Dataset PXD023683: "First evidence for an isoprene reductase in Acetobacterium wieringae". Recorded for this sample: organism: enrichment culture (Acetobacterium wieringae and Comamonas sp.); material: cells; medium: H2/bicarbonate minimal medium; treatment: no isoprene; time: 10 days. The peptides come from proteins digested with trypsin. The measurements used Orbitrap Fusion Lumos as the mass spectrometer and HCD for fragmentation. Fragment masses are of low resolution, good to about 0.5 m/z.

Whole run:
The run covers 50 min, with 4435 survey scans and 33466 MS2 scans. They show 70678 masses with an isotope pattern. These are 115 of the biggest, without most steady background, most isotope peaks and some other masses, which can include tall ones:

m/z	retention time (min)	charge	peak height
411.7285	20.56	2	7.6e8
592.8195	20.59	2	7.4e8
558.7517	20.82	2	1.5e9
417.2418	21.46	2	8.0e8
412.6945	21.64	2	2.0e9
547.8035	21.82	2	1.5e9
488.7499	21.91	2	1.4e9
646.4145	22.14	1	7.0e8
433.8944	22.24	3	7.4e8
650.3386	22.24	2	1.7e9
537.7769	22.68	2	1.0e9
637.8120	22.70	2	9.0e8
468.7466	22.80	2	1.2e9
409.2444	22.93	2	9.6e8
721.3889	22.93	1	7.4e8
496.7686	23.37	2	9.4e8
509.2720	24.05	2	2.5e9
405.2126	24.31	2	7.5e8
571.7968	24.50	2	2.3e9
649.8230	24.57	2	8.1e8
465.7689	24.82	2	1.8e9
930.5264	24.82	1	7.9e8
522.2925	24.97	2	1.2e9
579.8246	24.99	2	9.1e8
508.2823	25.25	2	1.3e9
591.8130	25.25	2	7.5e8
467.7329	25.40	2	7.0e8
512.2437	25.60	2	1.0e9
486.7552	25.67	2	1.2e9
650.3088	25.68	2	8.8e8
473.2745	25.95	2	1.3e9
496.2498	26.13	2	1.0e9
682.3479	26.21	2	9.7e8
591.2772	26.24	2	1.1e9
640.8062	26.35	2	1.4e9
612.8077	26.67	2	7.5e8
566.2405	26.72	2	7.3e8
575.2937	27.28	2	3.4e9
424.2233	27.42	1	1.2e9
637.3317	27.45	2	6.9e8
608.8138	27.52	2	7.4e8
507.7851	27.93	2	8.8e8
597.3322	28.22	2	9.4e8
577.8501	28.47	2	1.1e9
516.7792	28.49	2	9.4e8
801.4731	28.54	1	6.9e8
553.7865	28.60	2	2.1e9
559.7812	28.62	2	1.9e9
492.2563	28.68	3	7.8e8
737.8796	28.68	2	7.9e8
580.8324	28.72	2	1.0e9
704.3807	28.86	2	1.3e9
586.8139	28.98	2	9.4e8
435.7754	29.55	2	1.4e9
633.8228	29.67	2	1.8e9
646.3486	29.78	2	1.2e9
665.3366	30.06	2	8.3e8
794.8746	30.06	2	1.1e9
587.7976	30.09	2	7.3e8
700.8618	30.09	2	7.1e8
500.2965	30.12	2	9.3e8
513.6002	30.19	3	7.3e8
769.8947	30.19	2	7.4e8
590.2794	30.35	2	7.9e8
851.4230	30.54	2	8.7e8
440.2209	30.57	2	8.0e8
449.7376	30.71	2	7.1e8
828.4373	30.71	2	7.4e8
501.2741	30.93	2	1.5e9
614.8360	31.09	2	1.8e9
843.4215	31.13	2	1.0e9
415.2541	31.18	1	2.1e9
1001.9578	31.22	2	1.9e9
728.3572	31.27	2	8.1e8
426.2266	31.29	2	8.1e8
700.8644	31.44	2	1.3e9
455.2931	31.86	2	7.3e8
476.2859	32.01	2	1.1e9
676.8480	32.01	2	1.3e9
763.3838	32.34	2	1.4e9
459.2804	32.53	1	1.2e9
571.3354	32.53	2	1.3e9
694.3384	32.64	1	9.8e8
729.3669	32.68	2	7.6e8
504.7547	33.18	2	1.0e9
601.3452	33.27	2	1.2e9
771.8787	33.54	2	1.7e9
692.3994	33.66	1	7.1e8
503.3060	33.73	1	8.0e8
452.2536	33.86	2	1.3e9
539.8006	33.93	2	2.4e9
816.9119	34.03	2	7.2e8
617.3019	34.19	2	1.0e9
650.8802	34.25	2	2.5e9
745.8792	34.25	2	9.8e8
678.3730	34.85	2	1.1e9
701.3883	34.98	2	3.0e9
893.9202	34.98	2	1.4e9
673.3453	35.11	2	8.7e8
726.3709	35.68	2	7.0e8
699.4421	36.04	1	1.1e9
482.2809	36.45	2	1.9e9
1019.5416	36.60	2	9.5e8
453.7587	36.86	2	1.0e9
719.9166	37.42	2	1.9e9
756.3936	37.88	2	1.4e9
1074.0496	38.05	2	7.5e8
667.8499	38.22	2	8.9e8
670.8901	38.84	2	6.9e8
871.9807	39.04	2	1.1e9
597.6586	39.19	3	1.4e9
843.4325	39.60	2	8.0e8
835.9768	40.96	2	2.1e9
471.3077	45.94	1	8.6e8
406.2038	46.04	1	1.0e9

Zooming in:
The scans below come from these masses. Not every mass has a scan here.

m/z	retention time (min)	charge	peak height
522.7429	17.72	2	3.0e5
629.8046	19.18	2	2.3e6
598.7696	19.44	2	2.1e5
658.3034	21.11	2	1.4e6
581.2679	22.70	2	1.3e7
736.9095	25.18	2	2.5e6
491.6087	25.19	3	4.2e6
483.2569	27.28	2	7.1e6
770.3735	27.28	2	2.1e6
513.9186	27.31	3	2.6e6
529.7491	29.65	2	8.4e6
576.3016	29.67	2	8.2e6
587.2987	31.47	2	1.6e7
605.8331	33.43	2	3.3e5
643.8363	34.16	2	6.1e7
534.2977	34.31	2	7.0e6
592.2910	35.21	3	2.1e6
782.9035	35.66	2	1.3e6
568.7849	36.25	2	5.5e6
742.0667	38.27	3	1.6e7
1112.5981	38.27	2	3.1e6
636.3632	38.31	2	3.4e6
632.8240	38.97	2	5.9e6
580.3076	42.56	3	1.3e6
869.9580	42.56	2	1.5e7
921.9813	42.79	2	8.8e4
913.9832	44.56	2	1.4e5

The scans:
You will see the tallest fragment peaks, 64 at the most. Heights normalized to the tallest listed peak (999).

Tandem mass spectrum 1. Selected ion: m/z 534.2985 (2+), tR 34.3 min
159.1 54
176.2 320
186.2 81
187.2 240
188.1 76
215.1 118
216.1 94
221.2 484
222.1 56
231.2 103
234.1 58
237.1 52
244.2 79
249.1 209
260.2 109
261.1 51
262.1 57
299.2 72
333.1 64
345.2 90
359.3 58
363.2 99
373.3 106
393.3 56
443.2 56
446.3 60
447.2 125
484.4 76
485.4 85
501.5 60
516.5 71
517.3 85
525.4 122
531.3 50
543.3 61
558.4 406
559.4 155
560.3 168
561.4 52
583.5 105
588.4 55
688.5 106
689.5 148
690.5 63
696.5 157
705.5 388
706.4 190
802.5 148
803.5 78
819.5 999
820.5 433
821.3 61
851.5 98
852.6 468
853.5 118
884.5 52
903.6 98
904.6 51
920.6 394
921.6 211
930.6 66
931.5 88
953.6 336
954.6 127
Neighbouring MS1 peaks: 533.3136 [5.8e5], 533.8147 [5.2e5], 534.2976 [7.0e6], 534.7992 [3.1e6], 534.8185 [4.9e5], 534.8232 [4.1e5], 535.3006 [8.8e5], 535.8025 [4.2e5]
Candidate sequences:
1) FTNFGQIIK, probability 0.99
Peaks accounted for:
221.2 → a2+
231.2 → b2-H2O+
249.1 → b2+
260.2 → y2+
345.2 → b3-H2O+
363.2 → b3+
373.3 → y3+
484.4 → y4-NH3+
501.5 → y4+
525.4 → prec-H2O++
558.4 → y5+
559.4 → y5+ iso1
705.5 → y6+
706.4 → y6+ iso1
802.5 → y7-NH3+
803.5 → y7-NH3+ iso1
819.5 → y7+
820.5 → y7+ iso1
903.6 → b8-H2O+ or y8-NH3+
920.6 → y8+
921.6 → b8+

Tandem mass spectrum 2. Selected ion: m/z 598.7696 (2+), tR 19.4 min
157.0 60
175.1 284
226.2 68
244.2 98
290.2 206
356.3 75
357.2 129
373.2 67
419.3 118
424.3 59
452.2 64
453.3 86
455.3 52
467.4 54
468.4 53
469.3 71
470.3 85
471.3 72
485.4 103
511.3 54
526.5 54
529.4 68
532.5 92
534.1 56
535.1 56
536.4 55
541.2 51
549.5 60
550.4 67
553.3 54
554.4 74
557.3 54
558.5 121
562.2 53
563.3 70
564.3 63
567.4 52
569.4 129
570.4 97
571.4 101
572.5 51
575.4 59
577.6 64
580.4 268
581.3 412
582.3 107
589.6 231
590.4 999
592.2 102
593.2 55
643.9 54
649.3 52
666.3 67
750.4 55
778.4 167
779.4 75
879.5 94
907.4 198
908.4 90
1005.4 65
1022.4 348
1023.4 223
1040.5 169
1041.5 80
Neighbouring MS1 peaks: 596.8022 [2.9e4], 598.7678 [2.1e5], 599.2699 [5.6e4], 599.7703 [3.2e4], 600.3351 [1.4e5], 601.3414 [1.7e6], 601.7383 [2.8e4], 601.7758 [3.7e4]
Candidate sequences:
1) RGYSQGEEDR, probability 0.99
Peaks accounted for:
175.1 → y1+
290.2 → y2+
419.3 → y3+
592.2 → b5+
649.3 → b6+
750.4 → a7+
778.4 → b7+
779.4 → b7+ iso1
879.5 → a8+
907.4 → b8+
908.4 → b8+ iso1
1005.4 → b9-NH3+
1022.4 → b9+
1040.5 → y9+
1041.5 → y9+ iso1

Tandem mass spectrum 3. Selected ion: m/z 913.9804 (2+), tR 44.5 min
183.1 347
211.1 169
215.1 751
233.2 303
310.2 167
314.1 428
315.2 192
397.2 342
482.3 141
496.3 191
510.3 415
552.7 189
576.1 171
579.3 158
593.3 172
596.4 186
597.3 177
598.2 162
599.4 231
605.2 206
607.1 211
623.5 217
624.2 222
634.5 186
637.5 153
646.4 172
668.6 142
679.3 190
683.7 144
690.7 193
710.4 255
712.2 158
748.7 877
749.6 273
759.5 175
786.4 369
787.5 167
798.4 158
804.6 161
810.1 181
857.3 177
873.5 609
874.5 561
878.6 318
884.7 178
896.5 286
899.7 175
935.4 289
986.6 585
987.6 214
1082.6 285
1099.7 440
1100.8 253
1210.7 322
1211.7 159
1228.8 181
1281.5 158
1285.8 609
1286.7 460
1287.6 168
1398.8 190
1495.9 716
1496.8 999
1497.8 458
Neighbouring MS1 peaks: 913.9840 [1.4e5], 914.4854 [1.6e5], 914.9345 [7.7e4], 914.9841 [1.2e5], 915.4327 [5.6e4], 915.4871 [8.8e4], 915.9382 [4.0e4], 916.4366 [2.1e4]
Candidate sequences:
1) MTVPLGELIYITDAYK, probability 0.99
Peaks accounted for:
215.1 → b2-H2O+
233.2 → b2+
310.2 → y2+
314.1 → b3-H2O+
496.3 → y4+
579.3 → y5-H2O+
599.4 → b6+
634.5 → y11-H2O++
710.4 → b7-H2O+ or y6+
748.7 → y13++
873.5 → y7+
986.6 → y8+
987.6 → y8+ iso1
1082.6 → y9-NH3+
1099.7 → y9+
1100.8 → y9+ iso1
1228.8 → y10+
1285.8 → y11+
1286.7 → y11+ iso1
1398.8 → y12+
1495.9 → y13+

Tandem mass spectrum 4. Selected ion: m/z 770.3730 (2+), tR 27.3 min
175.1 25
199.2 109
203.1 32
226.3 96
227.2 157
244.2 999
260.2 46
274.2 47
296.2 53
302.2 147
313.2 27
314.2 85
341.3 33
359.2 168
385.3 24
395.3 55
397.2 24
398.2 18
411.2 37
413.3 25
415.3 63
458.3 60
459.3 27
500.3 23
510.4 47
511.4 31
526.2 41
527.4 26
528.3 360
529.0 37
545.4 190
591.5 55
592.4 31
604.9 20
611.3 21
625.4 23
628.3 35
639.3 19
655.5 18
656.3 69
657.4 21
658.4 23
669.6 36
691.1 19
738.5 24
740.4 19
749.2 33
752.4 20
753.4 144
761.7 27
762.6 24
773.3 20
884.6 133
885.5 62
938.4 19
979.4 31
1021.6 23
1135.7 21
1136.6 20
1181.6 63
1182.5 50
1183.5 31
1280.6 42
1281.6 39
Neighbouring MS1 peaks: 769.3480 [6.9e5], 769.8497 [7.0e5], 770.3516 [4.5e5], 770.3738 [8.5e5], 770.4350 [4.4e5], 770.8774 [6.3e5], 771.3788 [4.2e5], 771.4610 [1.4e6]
Candidate sequences:
1) MAAMNHPNAQDVIK, probability 0.99
Peaks accounted for:
175.1 → a2+
203.1 → b2+
260.2 → y2+
274.2 → b3+
341.3 → y3-H2O+
359.2 → y3+
628.3 → a6+
639.3 → b6-NH3+
656.3 → b6+
657.4 → b6+ iso1
753.4 → b7+
884.6 → y8+
885.5 → y8+ iso1
938.4 → b9+
1021.6 → y9+
1135.7 → y10+
1181.6 → b11+
1182.5 → b11+ iso1
1280.6 → b12+
1281.6 → b12+ iso1

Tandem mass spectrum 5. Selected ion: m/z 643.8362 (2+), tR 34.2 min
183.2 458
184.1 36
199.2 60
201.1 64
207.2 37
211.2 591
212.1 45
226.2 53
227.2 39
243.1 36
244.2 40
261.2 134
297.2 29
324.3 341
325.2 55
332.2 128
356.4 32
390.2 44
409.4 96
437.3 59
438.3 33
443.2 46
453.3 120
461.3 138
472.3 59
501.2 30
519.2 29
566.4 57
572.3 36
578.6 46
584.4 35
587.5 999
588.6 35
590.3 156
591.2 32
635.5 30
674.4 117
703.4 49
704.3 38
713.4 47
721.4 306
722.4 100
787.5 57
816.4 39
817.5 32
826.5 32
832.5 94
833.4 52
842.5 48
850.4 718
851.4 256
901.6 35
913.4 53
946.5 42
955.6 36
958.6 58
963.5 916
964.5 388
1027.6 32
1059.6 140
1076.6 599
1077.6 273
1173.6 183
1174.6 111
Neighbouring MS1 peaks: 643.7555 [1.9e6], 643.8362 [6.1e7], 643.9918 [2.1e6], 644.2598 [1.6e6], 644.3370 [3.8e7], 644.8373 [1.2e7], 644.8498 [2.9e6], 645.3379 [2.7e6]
Candidate sequences:
1) LPLIEMEEANK, probability 0.99
Peaks accounted for:
183.2 → a2+
211.2 → b2+
243.1 → y2-H2O+
244.2 → y2-NH3+
261.2 → y2+
324.3 → b3+
332.2 → y3+
409.4 → a4+
437.3 → b4+
443.2 → y4-H2O+
461.3 → y4+
566.4 → b5+
572.3 → y5-H2O+
587.5 → y10++
590.3 → y5+
591.2 → y5+ iso1
703.4 → y6-H2O+
721.4 → y6+
722.4 → y6+ iso1
826.5 → b7+
832.5 → y7-H2O+
850.4 → y7+
851.4 → y7+ iso1
946.5 → y8-NH3+
955.6 → b8+
963.5 → y8+
964.5 → y8+ iso1
1059.6 → y9-NH3+
1076.6 → y9+
1077.6 → y9+ iso1
1173.6 → y10+
1174.6 → y10+ iso1

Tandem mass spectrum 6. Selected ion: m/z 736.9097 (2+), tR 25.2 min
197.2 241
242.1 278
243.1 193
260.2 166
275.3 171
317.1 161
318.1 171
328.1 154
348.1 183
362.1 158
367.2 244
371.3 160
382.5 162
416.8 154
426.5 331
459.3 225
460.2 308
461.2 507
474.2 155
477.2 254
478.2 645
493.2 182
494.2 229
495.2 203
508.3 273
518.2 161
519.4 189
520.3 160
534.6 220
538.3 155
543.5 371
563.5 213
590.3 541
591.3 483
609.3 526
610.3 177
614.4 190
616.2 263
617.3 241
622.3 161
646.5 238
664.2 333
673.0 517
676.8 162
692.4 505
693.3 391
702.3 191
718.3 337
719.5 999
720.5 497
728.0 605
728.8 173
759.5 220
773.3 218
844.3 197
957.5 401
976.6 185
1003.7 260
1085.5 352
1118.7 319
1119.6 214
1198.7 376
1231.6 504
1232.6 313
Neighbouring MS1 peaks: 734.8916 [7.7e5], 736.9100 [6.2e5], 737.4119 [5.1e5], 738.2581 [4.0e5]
Candidate sequences:
1) KILDEDHYALKK, probability 0.99
Peaks accounted for:
242.1 → b2+
275.3 → y2+
459.3 → y4+
543.5 → b9++
616.2 → y10++
622.3 → y5+
673.0 → y11++
728.0 → prec-H2O++
759.5 → y6+
1003.7 → y8+
1085.5 → b9+
1118.7 → y9+
1119.6 → y9+ iso1
1198.7 → b10+
1231.6 → y10+
1232.6 → y10+ iso1

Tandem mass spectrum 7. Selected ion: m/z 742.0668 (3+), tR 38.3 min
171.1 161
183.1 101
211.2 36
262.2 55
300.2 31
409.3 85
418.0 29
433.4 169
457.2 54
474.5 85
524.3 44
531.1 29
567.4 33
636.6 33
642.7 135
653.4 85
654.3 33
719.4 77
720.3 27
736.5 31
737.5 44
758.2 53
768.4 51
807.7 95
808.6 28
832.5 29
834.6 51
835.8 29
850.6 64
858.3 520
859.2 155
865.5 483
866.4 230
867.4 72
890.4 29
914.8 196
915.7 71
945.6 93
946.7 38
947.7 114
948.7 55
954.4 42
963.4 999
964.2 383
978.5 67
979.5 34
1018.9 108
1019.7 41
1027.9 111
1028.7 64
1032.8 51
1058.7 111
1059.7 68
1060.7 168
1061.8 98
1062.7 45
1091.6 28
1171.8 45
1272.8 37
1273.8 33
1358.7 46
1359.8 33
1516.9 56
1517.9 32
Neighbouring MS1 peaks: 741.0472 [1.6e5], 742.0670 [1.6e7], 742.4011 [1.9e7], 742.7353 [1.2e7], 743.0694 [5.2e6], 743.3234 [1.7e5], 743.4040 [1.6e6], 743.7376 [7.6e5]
Candidate sequences:
1) GIEPITVRPGILLPDEDFDK, probability 0.99
Peaks accounted for:
171.1 → b2+
262.2 → y2+
300.2 → b3+
409.3 → y3+
433.4 → y7++
524.3 → y4+
567.4 → b11++
642.7 → y17+++
653.4 → y5+
654.3 → y5+ iso1
758.2 → y13++
768.4 → y6+
807.7 → y14++
858.3 → y15++
865.5 → y7+
914.8 → y16++
945.6 → b9-H2O+
963.4 → y17++
978.5 → y8+
979.5 → y8+ iso1
1018.9 → y18-H2O++ or y18-NH3++
1027.9 → y18++
1091.6 → y9+
1358.7 → y12+

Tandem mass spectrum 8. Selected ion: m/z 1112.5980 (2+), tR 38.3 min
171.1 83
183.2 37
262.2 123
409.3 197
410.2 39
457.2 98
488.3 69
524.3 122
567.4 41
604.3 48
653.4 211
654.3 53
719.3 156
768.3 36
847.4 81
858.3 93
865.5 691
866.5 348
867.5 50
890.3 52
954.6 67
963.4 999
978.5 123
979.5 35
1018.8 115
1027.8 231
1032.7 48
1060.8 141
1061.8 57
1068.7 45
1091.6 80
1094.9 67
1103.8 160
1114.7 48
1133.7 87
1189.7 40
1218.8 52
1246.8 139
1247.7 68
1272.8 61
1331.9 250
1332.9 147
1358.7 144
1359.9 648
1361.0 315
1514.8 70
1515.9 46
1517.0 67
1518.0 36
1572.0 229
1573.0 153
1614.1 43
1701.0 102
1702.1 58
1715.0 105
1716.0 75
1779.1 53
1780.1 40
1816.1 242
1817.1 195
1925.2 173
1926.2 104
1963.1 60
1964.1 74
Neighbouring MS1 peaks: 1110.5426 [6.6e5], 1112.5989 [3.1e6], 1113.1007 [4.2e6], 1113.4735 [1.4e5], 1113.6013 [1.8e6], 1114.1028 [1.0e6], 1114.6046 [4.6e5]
Same neutral mass as scan 7, in a different charge state and at about the same time. The peaks in common include scan 7's y6+, y7+, y8+, y9+, y12+, y15++, y17++ and y18++.
Candidate sequences:
1) GIEPITVRPGILLPDEDFDK, probability 0.99
Peaks accounted for:
171.1 → b2+
262.2 → y2+
409.3 → y3+
410.2 → y3+ iso1
524.3 → y4+
567.4 → b11++
653.4 → y5+
654.3 → y5+ iso1
768.3 → y6+
847.4 → y7-H2O+
858.3 → y15++
865.5 → y7+
963.4 → y17++
978.5 → y8+
979.5 → y8+ iso1
1018.8 → y18-H2O++
1027.8 → y18++
1091.6 → y9+
1103.8 → prec-H2O++
1133.7 → b11+
1218.8 → a12+
1246.8 → b12+
1247.7 → b12+ iso1
1331.9 → a13+
1358.7 → y12+
1359.9 → b13+
1361.0 → b13+ iso1
1514.8 → y13+
1515.9 → y13+ iso1
1572.0 → b15+
1573.0 → b15+ iso1
1614.1 → y14+
1701.0 → b16+
1702.1 → b16+ iso1
1715.0 → y15+
1716.0 → y15+ iso1
1816.1 → b17+
1817.1 → b17+ iso1
1925.2 → y17+
1926.2 → y17+ iso1
1963.1 → b18+
1964.1 → b18+ iso1

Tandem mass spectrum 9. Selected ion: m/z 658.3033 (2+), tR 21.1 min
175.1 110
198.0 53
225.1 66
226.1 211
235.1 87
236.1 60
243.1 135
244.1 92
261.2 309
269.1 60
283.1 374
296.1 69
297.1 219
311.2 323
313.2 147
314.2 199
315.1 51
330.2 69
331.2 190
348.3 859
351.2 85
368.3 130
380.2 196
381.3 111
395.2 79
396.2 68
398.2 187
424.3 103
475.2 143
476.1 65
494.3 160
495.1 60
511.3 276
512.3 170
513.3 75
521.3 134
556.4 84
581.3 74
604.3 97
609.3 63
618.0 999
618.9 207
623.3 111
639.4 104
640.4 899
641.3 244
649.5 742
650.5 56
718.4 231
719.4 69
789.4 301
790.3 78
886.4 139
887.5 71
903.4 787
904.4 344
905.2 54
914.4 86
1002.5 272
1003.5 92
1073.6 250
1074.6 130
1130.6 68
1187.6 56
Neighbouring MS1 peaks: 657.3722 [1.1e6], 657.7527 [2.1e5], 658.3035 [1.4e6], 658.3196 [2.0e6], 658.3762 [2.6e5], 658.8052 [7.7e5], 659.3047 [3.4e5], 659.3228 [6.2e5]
Candidate sequences:
1) QNAVNANEANDR, probability 0.99
Peaks accounted for:
175.1 → y1+
225.1 → b2-H2O+
226.1 → b2-NH3+
243.1 → b2+
296.1 → b3-H2O+
297.1 → b3-NH3+
314.2 → b3+
475.2 → y4+
581.3 → b6-NH3+
604.3 → y5+
649.5 → prec-H2O++
718.4 → y6+
719.4 → y6+ iso1
789.4 → y7+
790.3 → y7+ iso1
886.4 → y8-NH3+
887.5 → y8-NH3+ iso1
903.4 → y8+
904.4 → y8+ iso1
1002.5 → y9+
1003.5 → y9+ iso1
1073.6 → y10+
1074.6 → y10+ iso1
1187.6 → y11+

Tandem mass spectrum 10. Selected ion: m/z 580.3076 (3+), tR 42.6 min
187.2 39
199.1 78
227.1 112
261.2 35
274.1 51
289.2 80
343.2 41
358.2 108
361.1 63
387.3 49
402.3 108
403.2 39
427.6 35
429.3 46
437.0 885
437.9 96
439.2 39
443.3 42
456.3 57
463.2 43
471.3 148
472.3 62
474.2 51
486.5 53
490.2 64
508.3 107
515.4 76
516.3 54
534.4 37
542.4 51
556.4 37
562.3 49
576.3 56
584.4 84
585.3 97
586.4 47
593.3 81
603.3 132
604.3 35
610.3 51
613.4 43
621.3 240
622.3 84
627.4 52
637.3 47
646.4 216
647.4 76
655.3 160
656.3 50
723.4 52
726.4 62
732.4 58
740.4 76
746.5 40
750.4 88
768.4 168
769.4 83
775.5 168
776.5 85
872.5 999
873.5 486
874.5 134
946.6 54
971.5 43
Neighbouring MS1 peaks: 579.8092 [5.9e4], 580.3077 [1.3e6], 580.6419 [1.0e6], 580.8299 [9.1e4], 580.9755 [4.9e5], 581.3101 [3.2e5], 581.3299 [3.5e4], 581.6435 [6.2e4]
Candidate sequences:
1) FSSGEIFVPEMLIAAK, probability 0.99
Peaks accounted for:
289.2 → y3+
361.1 → b4-H2O+
402.3 → y4+
403.2 → y4+ iso1
437.0 → y8++
486.5 → y9++
490.2 → b5-H2O+
508.3 → b5+
515.4 → y5+
593.3 → a6+
603.3 → b6-H2O+
604.3 → b6-H2O+ iso1
621.3 → b6+
622.3 → b6+ iso1
646.4 → y6+
647.4 → y6+ iso1
740.4 → a7+
750.4 → b7-H2O+
768.4 → b7+
769.4 → b7+ iso1
775.5 → y7+
776.5 → y7+ iso1
872.5 → y8+
873.5 → y8+ iso1
971.5 → y9+

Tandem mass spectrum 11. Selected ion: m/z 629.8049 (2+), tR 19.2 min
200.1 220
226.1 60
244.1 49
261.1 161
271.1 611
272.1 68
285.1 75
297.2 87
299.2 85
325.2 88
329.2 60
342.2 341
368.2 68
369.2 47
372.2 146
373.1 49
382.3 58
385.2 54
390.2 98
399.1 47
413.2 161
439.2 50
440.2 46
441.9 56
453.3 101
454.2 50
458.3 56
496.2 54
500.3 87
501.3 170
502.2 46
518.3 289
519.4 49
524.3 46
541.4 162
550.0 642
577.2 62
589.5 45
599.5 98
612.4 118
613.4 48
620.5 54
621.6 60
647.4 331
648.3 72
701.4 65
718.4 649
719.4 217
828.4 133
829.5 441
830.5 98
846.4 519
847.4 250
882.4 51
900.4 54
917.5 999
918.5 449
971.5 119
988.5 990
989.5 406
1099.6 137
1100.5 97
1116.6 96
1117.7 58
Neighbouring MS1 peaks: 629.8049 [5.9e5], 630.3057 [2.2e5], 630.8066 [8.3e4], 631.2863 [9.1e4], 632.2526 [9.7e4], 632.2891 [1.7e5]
Candidate sequences:
1) AAQAAQAEQENK, probability 0.99
Peaks accounted for:
244.1 → y2-NH3+
261.1 → y2+
271.1 → b3+
325.2 → b4-NH3+
342.2 → b4+
372.2 → y3-H2O+
385.2 → a5+
390.2 → y3+
413.2 → b5+
500.3 → y4-H2O+
501.3 → y4-NH3+
502.2 → y4-NH3+ iso1
518.3 → y4+
519.4 → y4+ iso1
524.3 → b6-NH3+
541.4 → b6+
550.0 → y10-H2O++
612.4 → b7+
613.4 → b7+ iso1
647.4 → y5+
648.3 → y5+ iso1
701.4 → y6-NH3+
718.4 → y6+
719.4 → y6+ iso1
828.4 → y7-H2O+
846.4 → y7+
847.4 → y7+ iso1
900.4 → y8-NH3+
917.5 → y8+
918.5 → y8+ iso1
971.5 → y9-NH3+
988.5 → y9+
989.5 → y9+ iso1
1099.6 → y10-NH3+
1100.5 → y10-NH3+ iso1
1116.6 → y10+
1117.7 → y10+ iso1

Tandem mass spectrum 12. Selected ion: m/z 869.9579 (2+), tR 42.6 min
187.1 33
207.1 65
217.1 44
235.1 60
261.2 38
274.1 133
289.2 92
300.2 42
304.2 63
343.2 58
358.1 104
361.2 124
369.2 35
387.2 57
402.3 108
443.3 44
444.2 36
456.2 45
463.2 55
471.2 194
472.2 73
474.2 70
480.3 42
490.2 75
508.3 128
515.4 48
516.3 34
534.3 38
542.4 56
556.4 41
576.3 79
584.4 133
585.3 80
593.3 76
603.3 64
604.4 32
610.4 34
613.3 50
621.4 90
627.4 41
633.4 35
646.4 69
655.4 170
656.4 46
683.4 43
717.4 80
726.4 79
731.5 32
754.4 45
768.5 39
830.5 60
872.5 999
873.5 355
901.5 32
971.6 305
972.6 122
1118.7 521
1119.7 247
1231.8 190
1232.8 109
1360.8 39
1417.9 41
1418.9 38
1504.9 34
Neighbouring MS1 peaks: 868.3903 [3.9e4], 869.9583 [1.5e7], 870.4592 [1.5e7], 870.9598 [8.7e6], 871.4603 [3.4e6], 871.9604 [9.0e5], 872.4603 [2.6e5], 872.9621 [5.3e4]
The same neutral mass as scan 10, in a different charge state and at about the same time. Shared peaks include scan 10's b6+, b7+, y3+, y4+, y5+, y6+, y8+ and y9+.
Candidate sequences:
1) FSSGEIFVPEMLIAAK, probability 0.99
Peaks accounted for:
207.1 → a2+
217.1 → b2-H2O+
235.1 → b2+
289.2 → y3+
304.2 → b3-H2O+
361.2 → b4-H2O+
402.3 → y4+
480.3 → a5+
490.2 → b5-H2O+
508.3 → b5+
515.4 → y5+
593.3 → a6+
603.3 → b6-H2O+
604.4 → b6-H2O+ iso1
621.4 → b6+
646.4 → y6+
768.5 → b7+
872.5 → y8+
873.5 → y8+ iso1
971.6 → y9+
972.6 → y9+ iso1
1118.7 → y10+
1119.7 → y10+ iso1
1231.8 → y11+
1232.8 → y11+ iso1
1360.8 → y12+
1417.9 → y13+
1418.9 → y13+ iso1
1504.9 → y14+

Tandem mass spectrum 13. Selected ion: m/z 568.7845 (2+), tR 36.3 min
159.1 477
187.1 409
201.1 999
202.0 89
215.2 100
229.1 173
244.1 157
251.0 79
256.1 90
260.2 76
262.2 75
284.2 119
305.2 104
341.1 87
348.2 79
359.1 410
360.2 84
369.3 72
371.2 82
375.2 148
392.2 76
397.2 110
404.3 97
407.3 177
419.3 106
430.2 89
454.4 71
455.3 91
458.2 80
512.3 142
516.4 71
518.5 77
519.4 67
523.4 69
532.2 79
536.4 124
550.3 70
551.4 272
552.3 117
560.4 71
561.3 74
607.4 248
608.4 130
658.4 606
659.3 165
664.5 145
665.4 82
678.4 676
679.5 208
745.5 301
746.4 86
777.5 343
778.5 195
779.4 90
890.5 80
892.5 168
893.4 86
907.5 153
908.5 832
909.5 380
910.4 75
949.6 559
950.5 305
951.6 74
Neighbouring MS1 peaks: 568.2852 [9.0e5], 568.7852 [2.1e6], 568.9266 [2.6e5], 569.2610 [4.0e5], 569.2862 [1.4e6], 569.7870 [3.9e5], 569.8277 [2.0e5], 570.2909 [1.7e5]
Candidate sequences:
1) DIYSPWLDK, probability 0.90
Peaks accounted for:
159.1 → immonium W
201.1 → a2+
229.1 → b2+
262.2 → y2+
375.2 → y3+
392.2 → b3+
561.3 → y4+
658.4 → y5+
659.3 → y5+ iso1
745.5 → y6+
746.4 → y6+ iso1
890.5 → y7-H2O+
908.5 → y7+
909.5 → y7+ iso1

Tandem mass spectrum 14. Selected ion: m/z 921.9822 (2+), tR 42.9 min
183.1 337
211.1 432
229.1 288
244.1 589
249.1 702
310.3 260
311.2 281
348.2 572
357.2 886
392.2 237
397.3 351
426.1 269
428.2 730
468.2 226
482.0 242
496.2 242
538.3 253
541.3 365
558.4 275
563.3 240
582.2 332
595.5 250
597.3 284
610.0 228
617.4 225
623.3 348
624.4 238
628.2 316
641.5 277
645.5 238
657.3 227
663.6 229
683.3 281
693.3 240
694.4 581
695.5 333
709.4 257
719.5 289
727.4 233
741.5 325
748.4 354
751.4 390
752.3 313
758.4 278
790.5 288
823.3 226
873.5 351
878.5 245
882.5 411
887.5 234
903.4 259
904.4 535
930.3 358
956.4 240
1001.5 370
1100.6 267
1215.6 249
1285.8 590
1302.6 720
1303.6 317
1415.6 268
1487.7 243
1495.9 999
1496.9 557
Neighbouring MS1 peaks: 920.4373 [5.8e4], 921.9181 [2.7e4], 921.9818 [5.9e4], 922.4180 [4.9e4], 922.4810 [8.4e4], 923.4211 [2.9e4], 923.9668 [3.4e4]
Compared with scan 3, this peptide measures about 16.00 Da heavier. The peaks in common include that scan's y2+, y4+, y7+, y11+, y13+ and y13++. Moved by the same mass: that scan's b2+ to 249.1.
Candidate sequences:
1) M[Oxidation]TVPLGELIYITDAYK, probability 0.90
Peaks accounted for:
249.1 → b2+
310.3 → y2+
348.2 → b3+
496.2 → y4+
558.4 → b5+
597.3 → y5+ or b6-H2O+
693.3 → y6-NH3+
727.4 → b7-NH3+
748.4 → y13++
873.5 → y7+
1285.8 → y11+
1495.9 → y13+
1496.9 → y13+ iso1

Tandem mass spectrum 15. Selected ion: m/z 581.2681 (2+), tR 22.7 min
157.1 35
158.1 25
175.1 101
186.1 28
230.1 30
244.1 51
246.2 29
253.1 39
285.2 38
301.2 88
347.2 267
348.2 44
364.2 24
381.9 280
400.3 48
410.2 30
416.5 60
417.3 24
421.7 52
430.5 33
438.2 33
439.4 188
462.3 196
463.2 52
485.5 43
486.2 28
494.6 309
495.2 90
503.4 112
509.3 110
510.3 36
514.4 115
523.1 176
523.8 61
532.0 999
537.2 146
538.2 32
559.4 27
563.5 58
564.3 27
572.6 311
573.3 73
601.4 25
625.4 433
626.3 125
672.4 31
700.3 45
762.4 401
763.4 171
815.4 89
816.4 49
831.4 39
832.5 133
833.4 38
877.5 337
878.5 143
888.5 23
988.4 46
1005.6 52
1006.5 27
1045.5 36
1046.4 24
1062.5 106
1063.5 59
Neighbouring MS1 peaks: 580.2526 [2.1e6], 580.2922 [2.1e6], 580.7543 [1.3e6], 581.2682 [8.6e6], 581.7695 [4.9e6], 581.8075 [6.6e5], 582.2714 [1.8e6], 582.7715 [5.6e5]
Candidate sequences:
1) VGQDHYDTAR, probability 0.99
Peaks accounted for:
175.1 → y1+
246.2 → y2+
285.2 → b3+
347.2 → y3+
381.9 → y6++
400.3 → b4+
439.4 → y7++
462.3 → y4+
463.2 → y4+ iso1
494.6 → b9++ or y8-H2O++
503.4 → y8++
532.0 → y9++
537.2 → b5+
538.2 → b5+ iso1
572.6 → prec-H2O++
625.4 → y5+
626.3 → y5+ iso1
672.4 → a6+
700.3 → b6+
762.4 → y6+
763.4 → y6+ iso1
815.4 → b7+
816.4 → b7+ iso1
877.5 → y7+
878.5 → y7+ iso1
888.5 → a8+
988.4 → y8-NH3+
1005.6 → y8+
1006.5 → y8+ iso1
1045.5 → y9-NH3+
1046.4 → y9-NH3+ iso1
1062.5 → y9+
1063.5 → y9+ iso1

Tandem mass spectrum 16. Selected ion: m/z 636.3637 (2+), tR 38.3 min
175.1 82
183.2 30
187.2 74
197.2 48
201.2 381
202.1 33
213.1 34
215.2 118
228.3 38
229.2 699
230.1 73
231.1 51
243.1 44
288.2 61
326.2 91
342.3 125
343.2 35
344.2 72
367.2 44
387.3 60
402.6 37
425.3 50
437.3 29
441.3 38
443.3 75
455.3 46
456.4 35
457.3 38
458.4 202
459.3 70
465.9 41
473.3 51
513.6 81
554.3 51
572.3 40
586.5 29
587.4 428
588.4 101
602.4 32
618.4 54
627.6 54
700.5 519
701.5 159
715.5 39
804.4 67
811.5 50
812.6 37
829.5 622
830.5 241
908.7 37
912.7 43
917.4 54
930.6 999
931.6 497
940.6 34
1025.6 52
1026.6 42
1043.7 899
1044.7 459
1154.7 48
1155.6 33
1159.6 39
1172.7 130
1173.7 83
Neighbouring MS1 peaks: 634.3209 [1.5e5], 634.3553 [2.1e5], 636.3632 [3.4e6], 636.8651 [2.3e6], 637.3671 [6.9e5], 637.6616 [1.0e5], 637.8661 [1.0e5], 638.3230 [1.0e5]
Candidate sequences:
1) VELTEIEAVIR, probability 0.99
Peaks accounted for:
175.1 → y1+
201.2 → a2+
229.2 → b2+
288.2 → y2+
342.3 → b3+
387.3 → y3+
425.3 → b4-H2O+
441.3 → y4-NH3+
443.3 → b4+
458.4 → y4+
459.3 → y4+ iso1
465.9 → y8++
513.6 → y9-H2O++
554.3 → b5-H2O+
572.3 → b5+
587.4 → y5+
588.4 → y5+ iso1
700.5 → y6+
701.5 → y6+ iso1
811.5 → y7-H2O+
829.5 → y7+
830.5 → y7+ iso1
912.7 → y8-H2O+
930.6 → y8+
931.6 → y8+ iso1
1025.6 → y9-H2O+
1043.7 → y9+
1044.7 → y9+ iso1
1154.7 → y10-H2O+
1172.7 → y10+
1173.7 → y10+ iso1

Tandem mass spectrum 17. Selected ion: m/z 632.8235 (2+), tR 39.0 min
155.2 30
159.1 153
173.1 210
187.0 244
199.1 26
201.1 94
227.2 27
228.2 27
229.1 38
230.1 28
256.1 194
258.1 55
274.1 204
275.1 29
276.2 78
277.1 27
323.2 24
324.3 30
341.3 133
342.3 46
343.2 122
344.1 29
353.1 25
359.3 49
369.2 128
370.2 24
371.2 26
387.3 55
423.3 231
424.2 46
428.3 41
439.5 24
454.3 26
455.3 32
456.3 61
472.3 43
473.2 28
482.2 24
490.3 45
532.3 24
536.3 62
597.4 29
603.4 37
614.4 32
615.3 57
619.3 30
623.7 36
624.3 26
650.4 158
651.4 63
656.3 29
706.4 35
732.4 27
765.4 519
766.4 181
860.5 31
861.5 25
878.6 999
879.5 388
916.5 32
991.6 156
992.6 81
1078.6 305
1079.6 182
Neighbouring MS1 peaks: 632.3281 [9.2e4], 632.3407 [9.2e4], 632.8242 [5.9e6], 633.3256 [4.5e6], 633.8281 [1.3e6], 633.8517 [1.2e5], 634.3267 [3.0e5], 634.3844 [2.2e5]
Candidate sequences:
1) GESILDNIFEK, probability 0.99
Peaks accounted for:
159.1 → a2+
187.0 → b2+
256.1 → b3-H2O+
258.1 → y2-H2O+
274.1 → b3+
276.2 → y2+
359.3 → a4+
369.2 → b4-H2O+
387.3 → b4+
423.3 → y3+
424.2 → y3+ iso1
472.3 → a5+
482.2 → b5-H2O+
536.3 → y4+
597.4 → b6-H2O+
615.3 → b6+
650.4 → y5+
651.4 → y5+ iso1
765.4 → y6+
766.4 → y6+ iso1
860.5 → y7-H2O+
878.6 → y7+
879.5 → y7+ iso1
991.6 → y8+
992.6 → y8+ iso1
1078.6 → y9+
1079.6 → y9+ iso1

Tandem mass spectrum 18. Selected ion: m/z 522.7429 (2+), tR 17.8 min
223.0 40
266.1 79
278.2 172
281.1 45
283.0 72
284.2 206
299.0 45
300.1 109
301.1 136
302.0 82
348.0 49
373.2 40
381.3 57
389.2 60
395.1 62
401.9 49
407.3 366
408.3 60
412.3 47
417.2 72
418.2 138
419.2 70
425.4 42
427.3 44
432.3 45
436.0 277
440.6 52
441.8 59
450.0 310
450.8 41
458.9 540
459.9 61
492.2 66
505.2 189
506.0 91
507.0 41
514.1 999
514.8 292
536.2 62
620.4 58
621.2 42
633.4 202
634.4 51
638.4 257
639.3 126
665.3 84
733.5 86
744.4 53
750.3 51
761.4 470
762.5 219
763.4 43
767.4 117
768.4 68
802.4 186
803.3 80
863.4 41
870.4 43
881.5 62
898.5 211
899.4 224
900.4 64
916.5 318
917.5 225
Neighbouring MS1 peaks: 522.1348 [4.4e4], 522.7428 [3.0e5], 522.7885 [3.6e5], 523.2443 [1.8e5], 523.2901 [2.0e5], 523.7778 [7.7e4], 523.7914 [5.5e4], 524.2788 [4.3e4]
Candidate sequences:
1) KNHEEEMK, probability 0.98
Peaks accounted for:
278.2 → y2+
389.2 → y3-H2O+
407.3 → y3+
408.3 → y3+ iso1
450.0 → b7++ or y7-H2O++
458.9 → y7++
492.2 → b4-NH3+
514.1 → prec-H2O++
620.4 → b5-H2O+
638.4 → b5+
639.3 → b5+ iso1
665.3 → y5+
750.3 → b6-NH3+
767.4 → b6+
768.4 → b6+ iso1
802.4 → y6+
803.3 → y6+ iso1
870.4 → a7+
881.5 → b7-NH3+
898.5 → b7+
899.4 → y7-NH3+
900.4 → y7-NH3+ iso1
916.5 → y7+
917.5 → y7+ iso1

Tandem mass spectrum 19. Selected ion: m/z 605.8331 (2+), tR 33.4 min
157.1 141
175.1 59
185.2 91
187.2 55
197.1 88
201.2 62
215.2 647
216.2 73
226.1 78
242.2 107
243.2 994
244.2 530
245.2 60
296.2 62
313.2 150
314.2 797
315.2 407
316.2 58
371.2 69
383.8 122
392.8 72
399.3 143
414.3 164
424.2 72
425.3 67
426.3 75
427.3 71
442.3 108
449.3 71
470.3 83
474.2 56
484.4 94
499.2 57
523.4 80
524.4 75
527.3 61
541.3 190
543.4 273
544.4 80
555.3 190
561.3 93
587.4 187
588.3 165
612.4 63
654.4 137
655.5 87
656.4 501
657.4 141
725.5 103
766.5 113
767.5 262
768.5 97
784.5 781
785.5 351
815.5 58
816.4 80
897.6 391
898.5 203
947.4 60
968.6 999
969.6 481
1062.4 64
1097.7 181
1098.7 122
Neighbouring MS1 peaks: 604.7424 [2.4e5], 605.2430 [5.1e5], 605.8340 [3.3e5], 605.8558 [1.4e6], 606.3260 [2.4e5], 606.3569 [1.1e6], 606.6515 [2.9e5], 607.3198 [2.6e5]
Candidate sequences: unidentified

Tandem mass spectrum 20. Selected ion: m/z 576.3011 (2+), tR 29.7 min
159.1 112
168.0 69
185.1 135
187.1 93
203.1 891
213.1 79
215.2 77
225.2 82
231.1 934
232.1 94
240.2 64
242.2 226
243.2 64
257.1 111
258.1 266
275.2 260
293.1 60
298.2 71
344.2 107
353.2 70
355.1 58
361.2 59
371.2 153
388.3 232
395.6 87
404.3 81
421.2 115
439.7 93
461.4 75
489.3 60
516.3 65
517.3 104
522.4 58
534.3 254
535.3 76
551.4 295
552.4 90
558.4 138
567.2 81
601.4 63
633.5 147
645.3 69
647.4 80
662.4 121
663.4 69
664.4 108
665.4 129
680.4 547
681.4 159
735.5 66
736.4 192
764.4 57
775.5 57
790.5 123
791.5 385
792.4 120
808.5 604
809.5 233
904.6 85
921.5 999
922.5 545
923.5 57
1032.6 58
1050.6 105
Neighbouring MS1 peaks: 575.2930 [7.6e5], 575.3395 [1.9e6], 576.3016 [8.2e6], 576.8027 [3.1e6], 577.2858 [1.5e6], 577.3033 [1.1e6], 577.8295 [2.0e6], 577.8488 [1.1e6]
Candidate sequences:
1) TELQEYIQK, probability 0.99
Peaks accounted for:
203.1 → a2+
213.1 → b2-H2O+
231.1 → b2+
257.1 → y2-H2O+
258.1 → y2-NH3+
275.2 → y2+
344.2 → b3+
371.2 → y3-NH3+
388.3 → y3+
461.4 → y7++
534.3 → y4-NH3+
535.3 → y4-NH3+ iso1
551.4 → y4+
552.4 → y4+ iso1
567.2 → prec-H2O++
601.4 → b5+
662.4 → y5-H2O+
680.4 → y5+
681.4 → y5+ iso1
736.4 → a6+
764.4 → b6+
790.5 → y6-H2O+
791.5 → y6-NH3+
792.4 → y6-NH3+ iso1
808.5 → y6+
809.5 → y6+ iso1
904.6 → y7-NH3+
921.5 → y7+
922.5 → y7+ iso1
1032.6 → y8-H2O+
1050.6 → y8+

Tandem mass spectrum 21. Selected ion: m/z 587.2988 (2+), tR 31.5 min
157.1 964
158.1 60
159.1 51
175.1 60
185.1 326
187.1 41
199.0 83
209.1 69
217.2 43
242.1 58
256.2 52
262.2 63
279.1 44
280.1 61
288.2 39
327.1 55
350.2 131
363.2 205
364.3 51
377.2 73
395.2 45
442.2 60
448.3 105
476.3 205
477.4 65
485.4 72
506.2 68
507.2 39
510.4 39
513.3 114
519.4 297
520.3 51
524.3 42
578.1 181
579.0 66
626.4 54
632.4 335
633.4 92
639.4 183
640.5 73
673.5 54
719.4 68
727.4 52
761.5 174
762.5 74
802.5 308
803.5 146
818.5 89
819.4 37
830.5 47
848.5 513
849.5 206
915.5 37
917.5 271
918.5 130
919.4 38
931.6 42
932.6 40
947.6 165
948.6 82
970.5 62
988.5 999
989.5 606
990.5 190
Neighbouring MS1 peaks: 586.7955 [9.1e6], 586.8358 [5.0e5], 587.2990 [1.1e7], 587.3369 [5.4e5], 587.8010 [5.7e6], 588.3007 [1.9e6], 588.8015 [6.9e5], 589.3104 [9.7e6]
Candidate sequences:
1) AIADYYLTDK isolated at M+1, probability 0.99
Peaks accounted for:
157.1 → a2+
185.1 → b2+
256.2 → b3+
262.2 → y2+
363.2 → y3+
364.3 → y3+ iso1
476.3 → y4+
477.4 → y4+ iso1
578.1 → prec-H2O++
639.4 → y5+
640.5 → y5+ iso1
802.5 → y6+
803.5 → y6+ iso1
917.5 → y7+
918.5 → y7+ iso1
970.5 → y8-H2O+
988.5 → y8+
989.5 → y8+ iso1

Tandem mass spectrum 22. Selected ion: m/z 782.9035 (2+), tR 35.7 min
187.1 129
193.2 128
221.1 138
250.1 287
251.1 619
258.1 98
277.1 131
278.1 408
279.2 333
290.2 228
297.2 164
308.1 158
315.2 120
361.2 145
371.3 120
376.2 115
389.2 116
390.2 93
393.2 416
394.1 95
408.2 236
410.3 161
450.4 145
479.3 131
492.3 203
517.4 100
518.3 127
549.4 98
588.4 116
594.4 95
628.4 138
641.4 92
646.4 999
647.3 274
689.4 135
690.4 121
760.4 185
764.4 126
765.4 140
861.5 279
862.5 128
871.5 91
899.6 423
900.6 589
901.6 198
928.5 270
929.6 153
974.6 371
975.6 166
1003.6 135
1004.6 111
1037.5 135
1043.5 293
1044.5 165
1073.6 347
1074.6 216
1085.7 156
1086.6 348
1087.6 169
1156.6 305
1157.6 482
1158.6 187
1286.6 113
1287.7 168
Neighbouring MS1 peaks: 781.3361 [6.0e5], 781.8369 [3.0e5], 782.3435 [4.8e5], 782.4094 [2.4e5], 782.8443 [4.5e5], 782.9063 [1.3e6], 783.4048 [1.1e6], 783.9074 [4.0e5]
Candidate sequences:
1) NYDVVLTNPPFGTK, probability 0.99
Peaks accounted for:
250.1 → a2+
278.1 → b2+
376.2 → b3-NH3+
393.2 → b3+
394.1 → b3+ iso1
492.3 → b4+
549.4 → y5+
646.4 → y6+
647.3 → y6+ iso1
760.4 → y7+
861.5 → y8+
862.5 → y8+ iso1
974.6 → y9+
975.6 → y9+ iso1
1073.6 → y10+
1074.6 → y10+ iso1
1287.7 → y12+

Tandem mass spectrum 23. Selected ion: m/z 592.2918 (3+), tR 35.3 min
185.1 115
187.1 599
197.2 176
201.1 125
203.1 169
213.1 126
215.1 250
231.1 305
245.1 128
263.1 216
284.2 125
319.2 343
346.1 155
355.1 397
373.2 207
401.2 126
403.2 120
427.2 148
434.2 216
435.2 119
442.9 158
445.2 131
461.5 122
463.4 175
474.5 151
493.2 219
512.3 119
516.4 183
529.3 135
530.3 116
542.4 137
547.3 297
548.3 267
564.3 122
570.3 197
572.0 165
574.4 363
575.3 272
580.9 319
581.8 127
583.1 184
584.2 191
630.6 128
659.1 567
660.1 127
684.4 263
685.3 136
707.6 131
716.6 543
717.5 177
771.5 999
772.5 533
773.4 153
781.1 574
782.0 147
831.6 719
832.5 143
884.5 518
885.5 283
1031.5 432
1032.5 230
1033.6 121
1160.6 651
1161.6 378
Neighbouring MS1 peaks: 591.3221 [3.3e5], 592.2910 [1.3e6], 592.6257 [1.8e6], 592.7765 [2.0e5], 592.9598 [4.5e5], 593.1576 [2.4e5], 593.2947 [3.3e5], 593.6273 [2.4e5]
Candidate sequences:
1) ITEDGVEFISHLDGSR, probability 0.99
Peaks accounted for:
187.1 → a2+
197.2 → b2-H2O+
215.1 → b2+
319.2 → y3+
434.2 → y4+
442.9 → y8++
516.4 → y9++ or b5+
529.3 → y5-H2O+
547.3 → y5+
580.9 → y10++
630.6 → y11++
659.1 → y12++
684.4 → y6+
685.3 → y6+ iso1
716.6 → y13++
771.5 → y7+
772.5 → y7+ iso1
781.1 → y14++
831.6 → y15++
884.5 → y8+
885.5 → y8+ iso1
1031.5 → y9+
1032.5 → y9+ iso1
1160.6 → y10+
1161.6 → y10+ iso1

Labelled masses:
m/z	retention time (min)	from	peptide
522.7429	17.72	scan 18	KNHEEEMK
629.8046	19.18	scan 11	AAQAAQAEQENK
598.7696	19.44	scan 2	RGYSQGEEDR
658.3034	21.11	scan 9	QNAVNANEANDR
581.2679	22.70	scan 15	VGQDHYDTAR
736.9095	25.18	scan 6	KILDEDHYALKK
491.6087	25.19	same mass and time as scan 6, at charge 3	KILDEDHYALKK
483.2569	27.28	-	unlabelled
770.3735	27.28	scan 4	MAAMNHPNAQDVIK
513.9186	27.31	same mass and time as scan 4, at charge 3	MAAMNHPNAQDVIK
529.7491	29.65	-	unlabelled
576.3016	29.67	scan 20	TELQEYIQK
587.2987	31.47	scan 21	AIADYYLTDK isolated at M+1
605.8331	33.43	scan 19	unlabelled
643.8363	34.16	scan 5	LPLIEMEEANK
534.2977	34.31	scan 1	FTNFGQIIK
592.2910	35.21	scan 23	ITEDGVEFISHLDGSR
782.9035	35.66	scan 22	NYDVVLTNPPFGTK
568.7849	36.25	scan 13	DIYSPWLDK
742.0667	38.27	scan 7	GIEPITVRPGILLPDEDFDK
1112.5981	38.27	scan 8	GIEPITVRPGILLPDEDFDK
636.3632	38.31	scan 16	VELTEIEAVIR
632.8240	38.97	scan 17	GESILDNIFEK
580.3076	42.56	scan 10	FSSGEIFVPEMLIAAK
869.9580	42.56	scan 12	FSSGEIFVPEMLIAAK
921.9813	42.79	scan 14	M[Oxidation]TVPLGELIYITDAYK
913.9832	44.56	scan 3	MTVPLGELIYITDAYK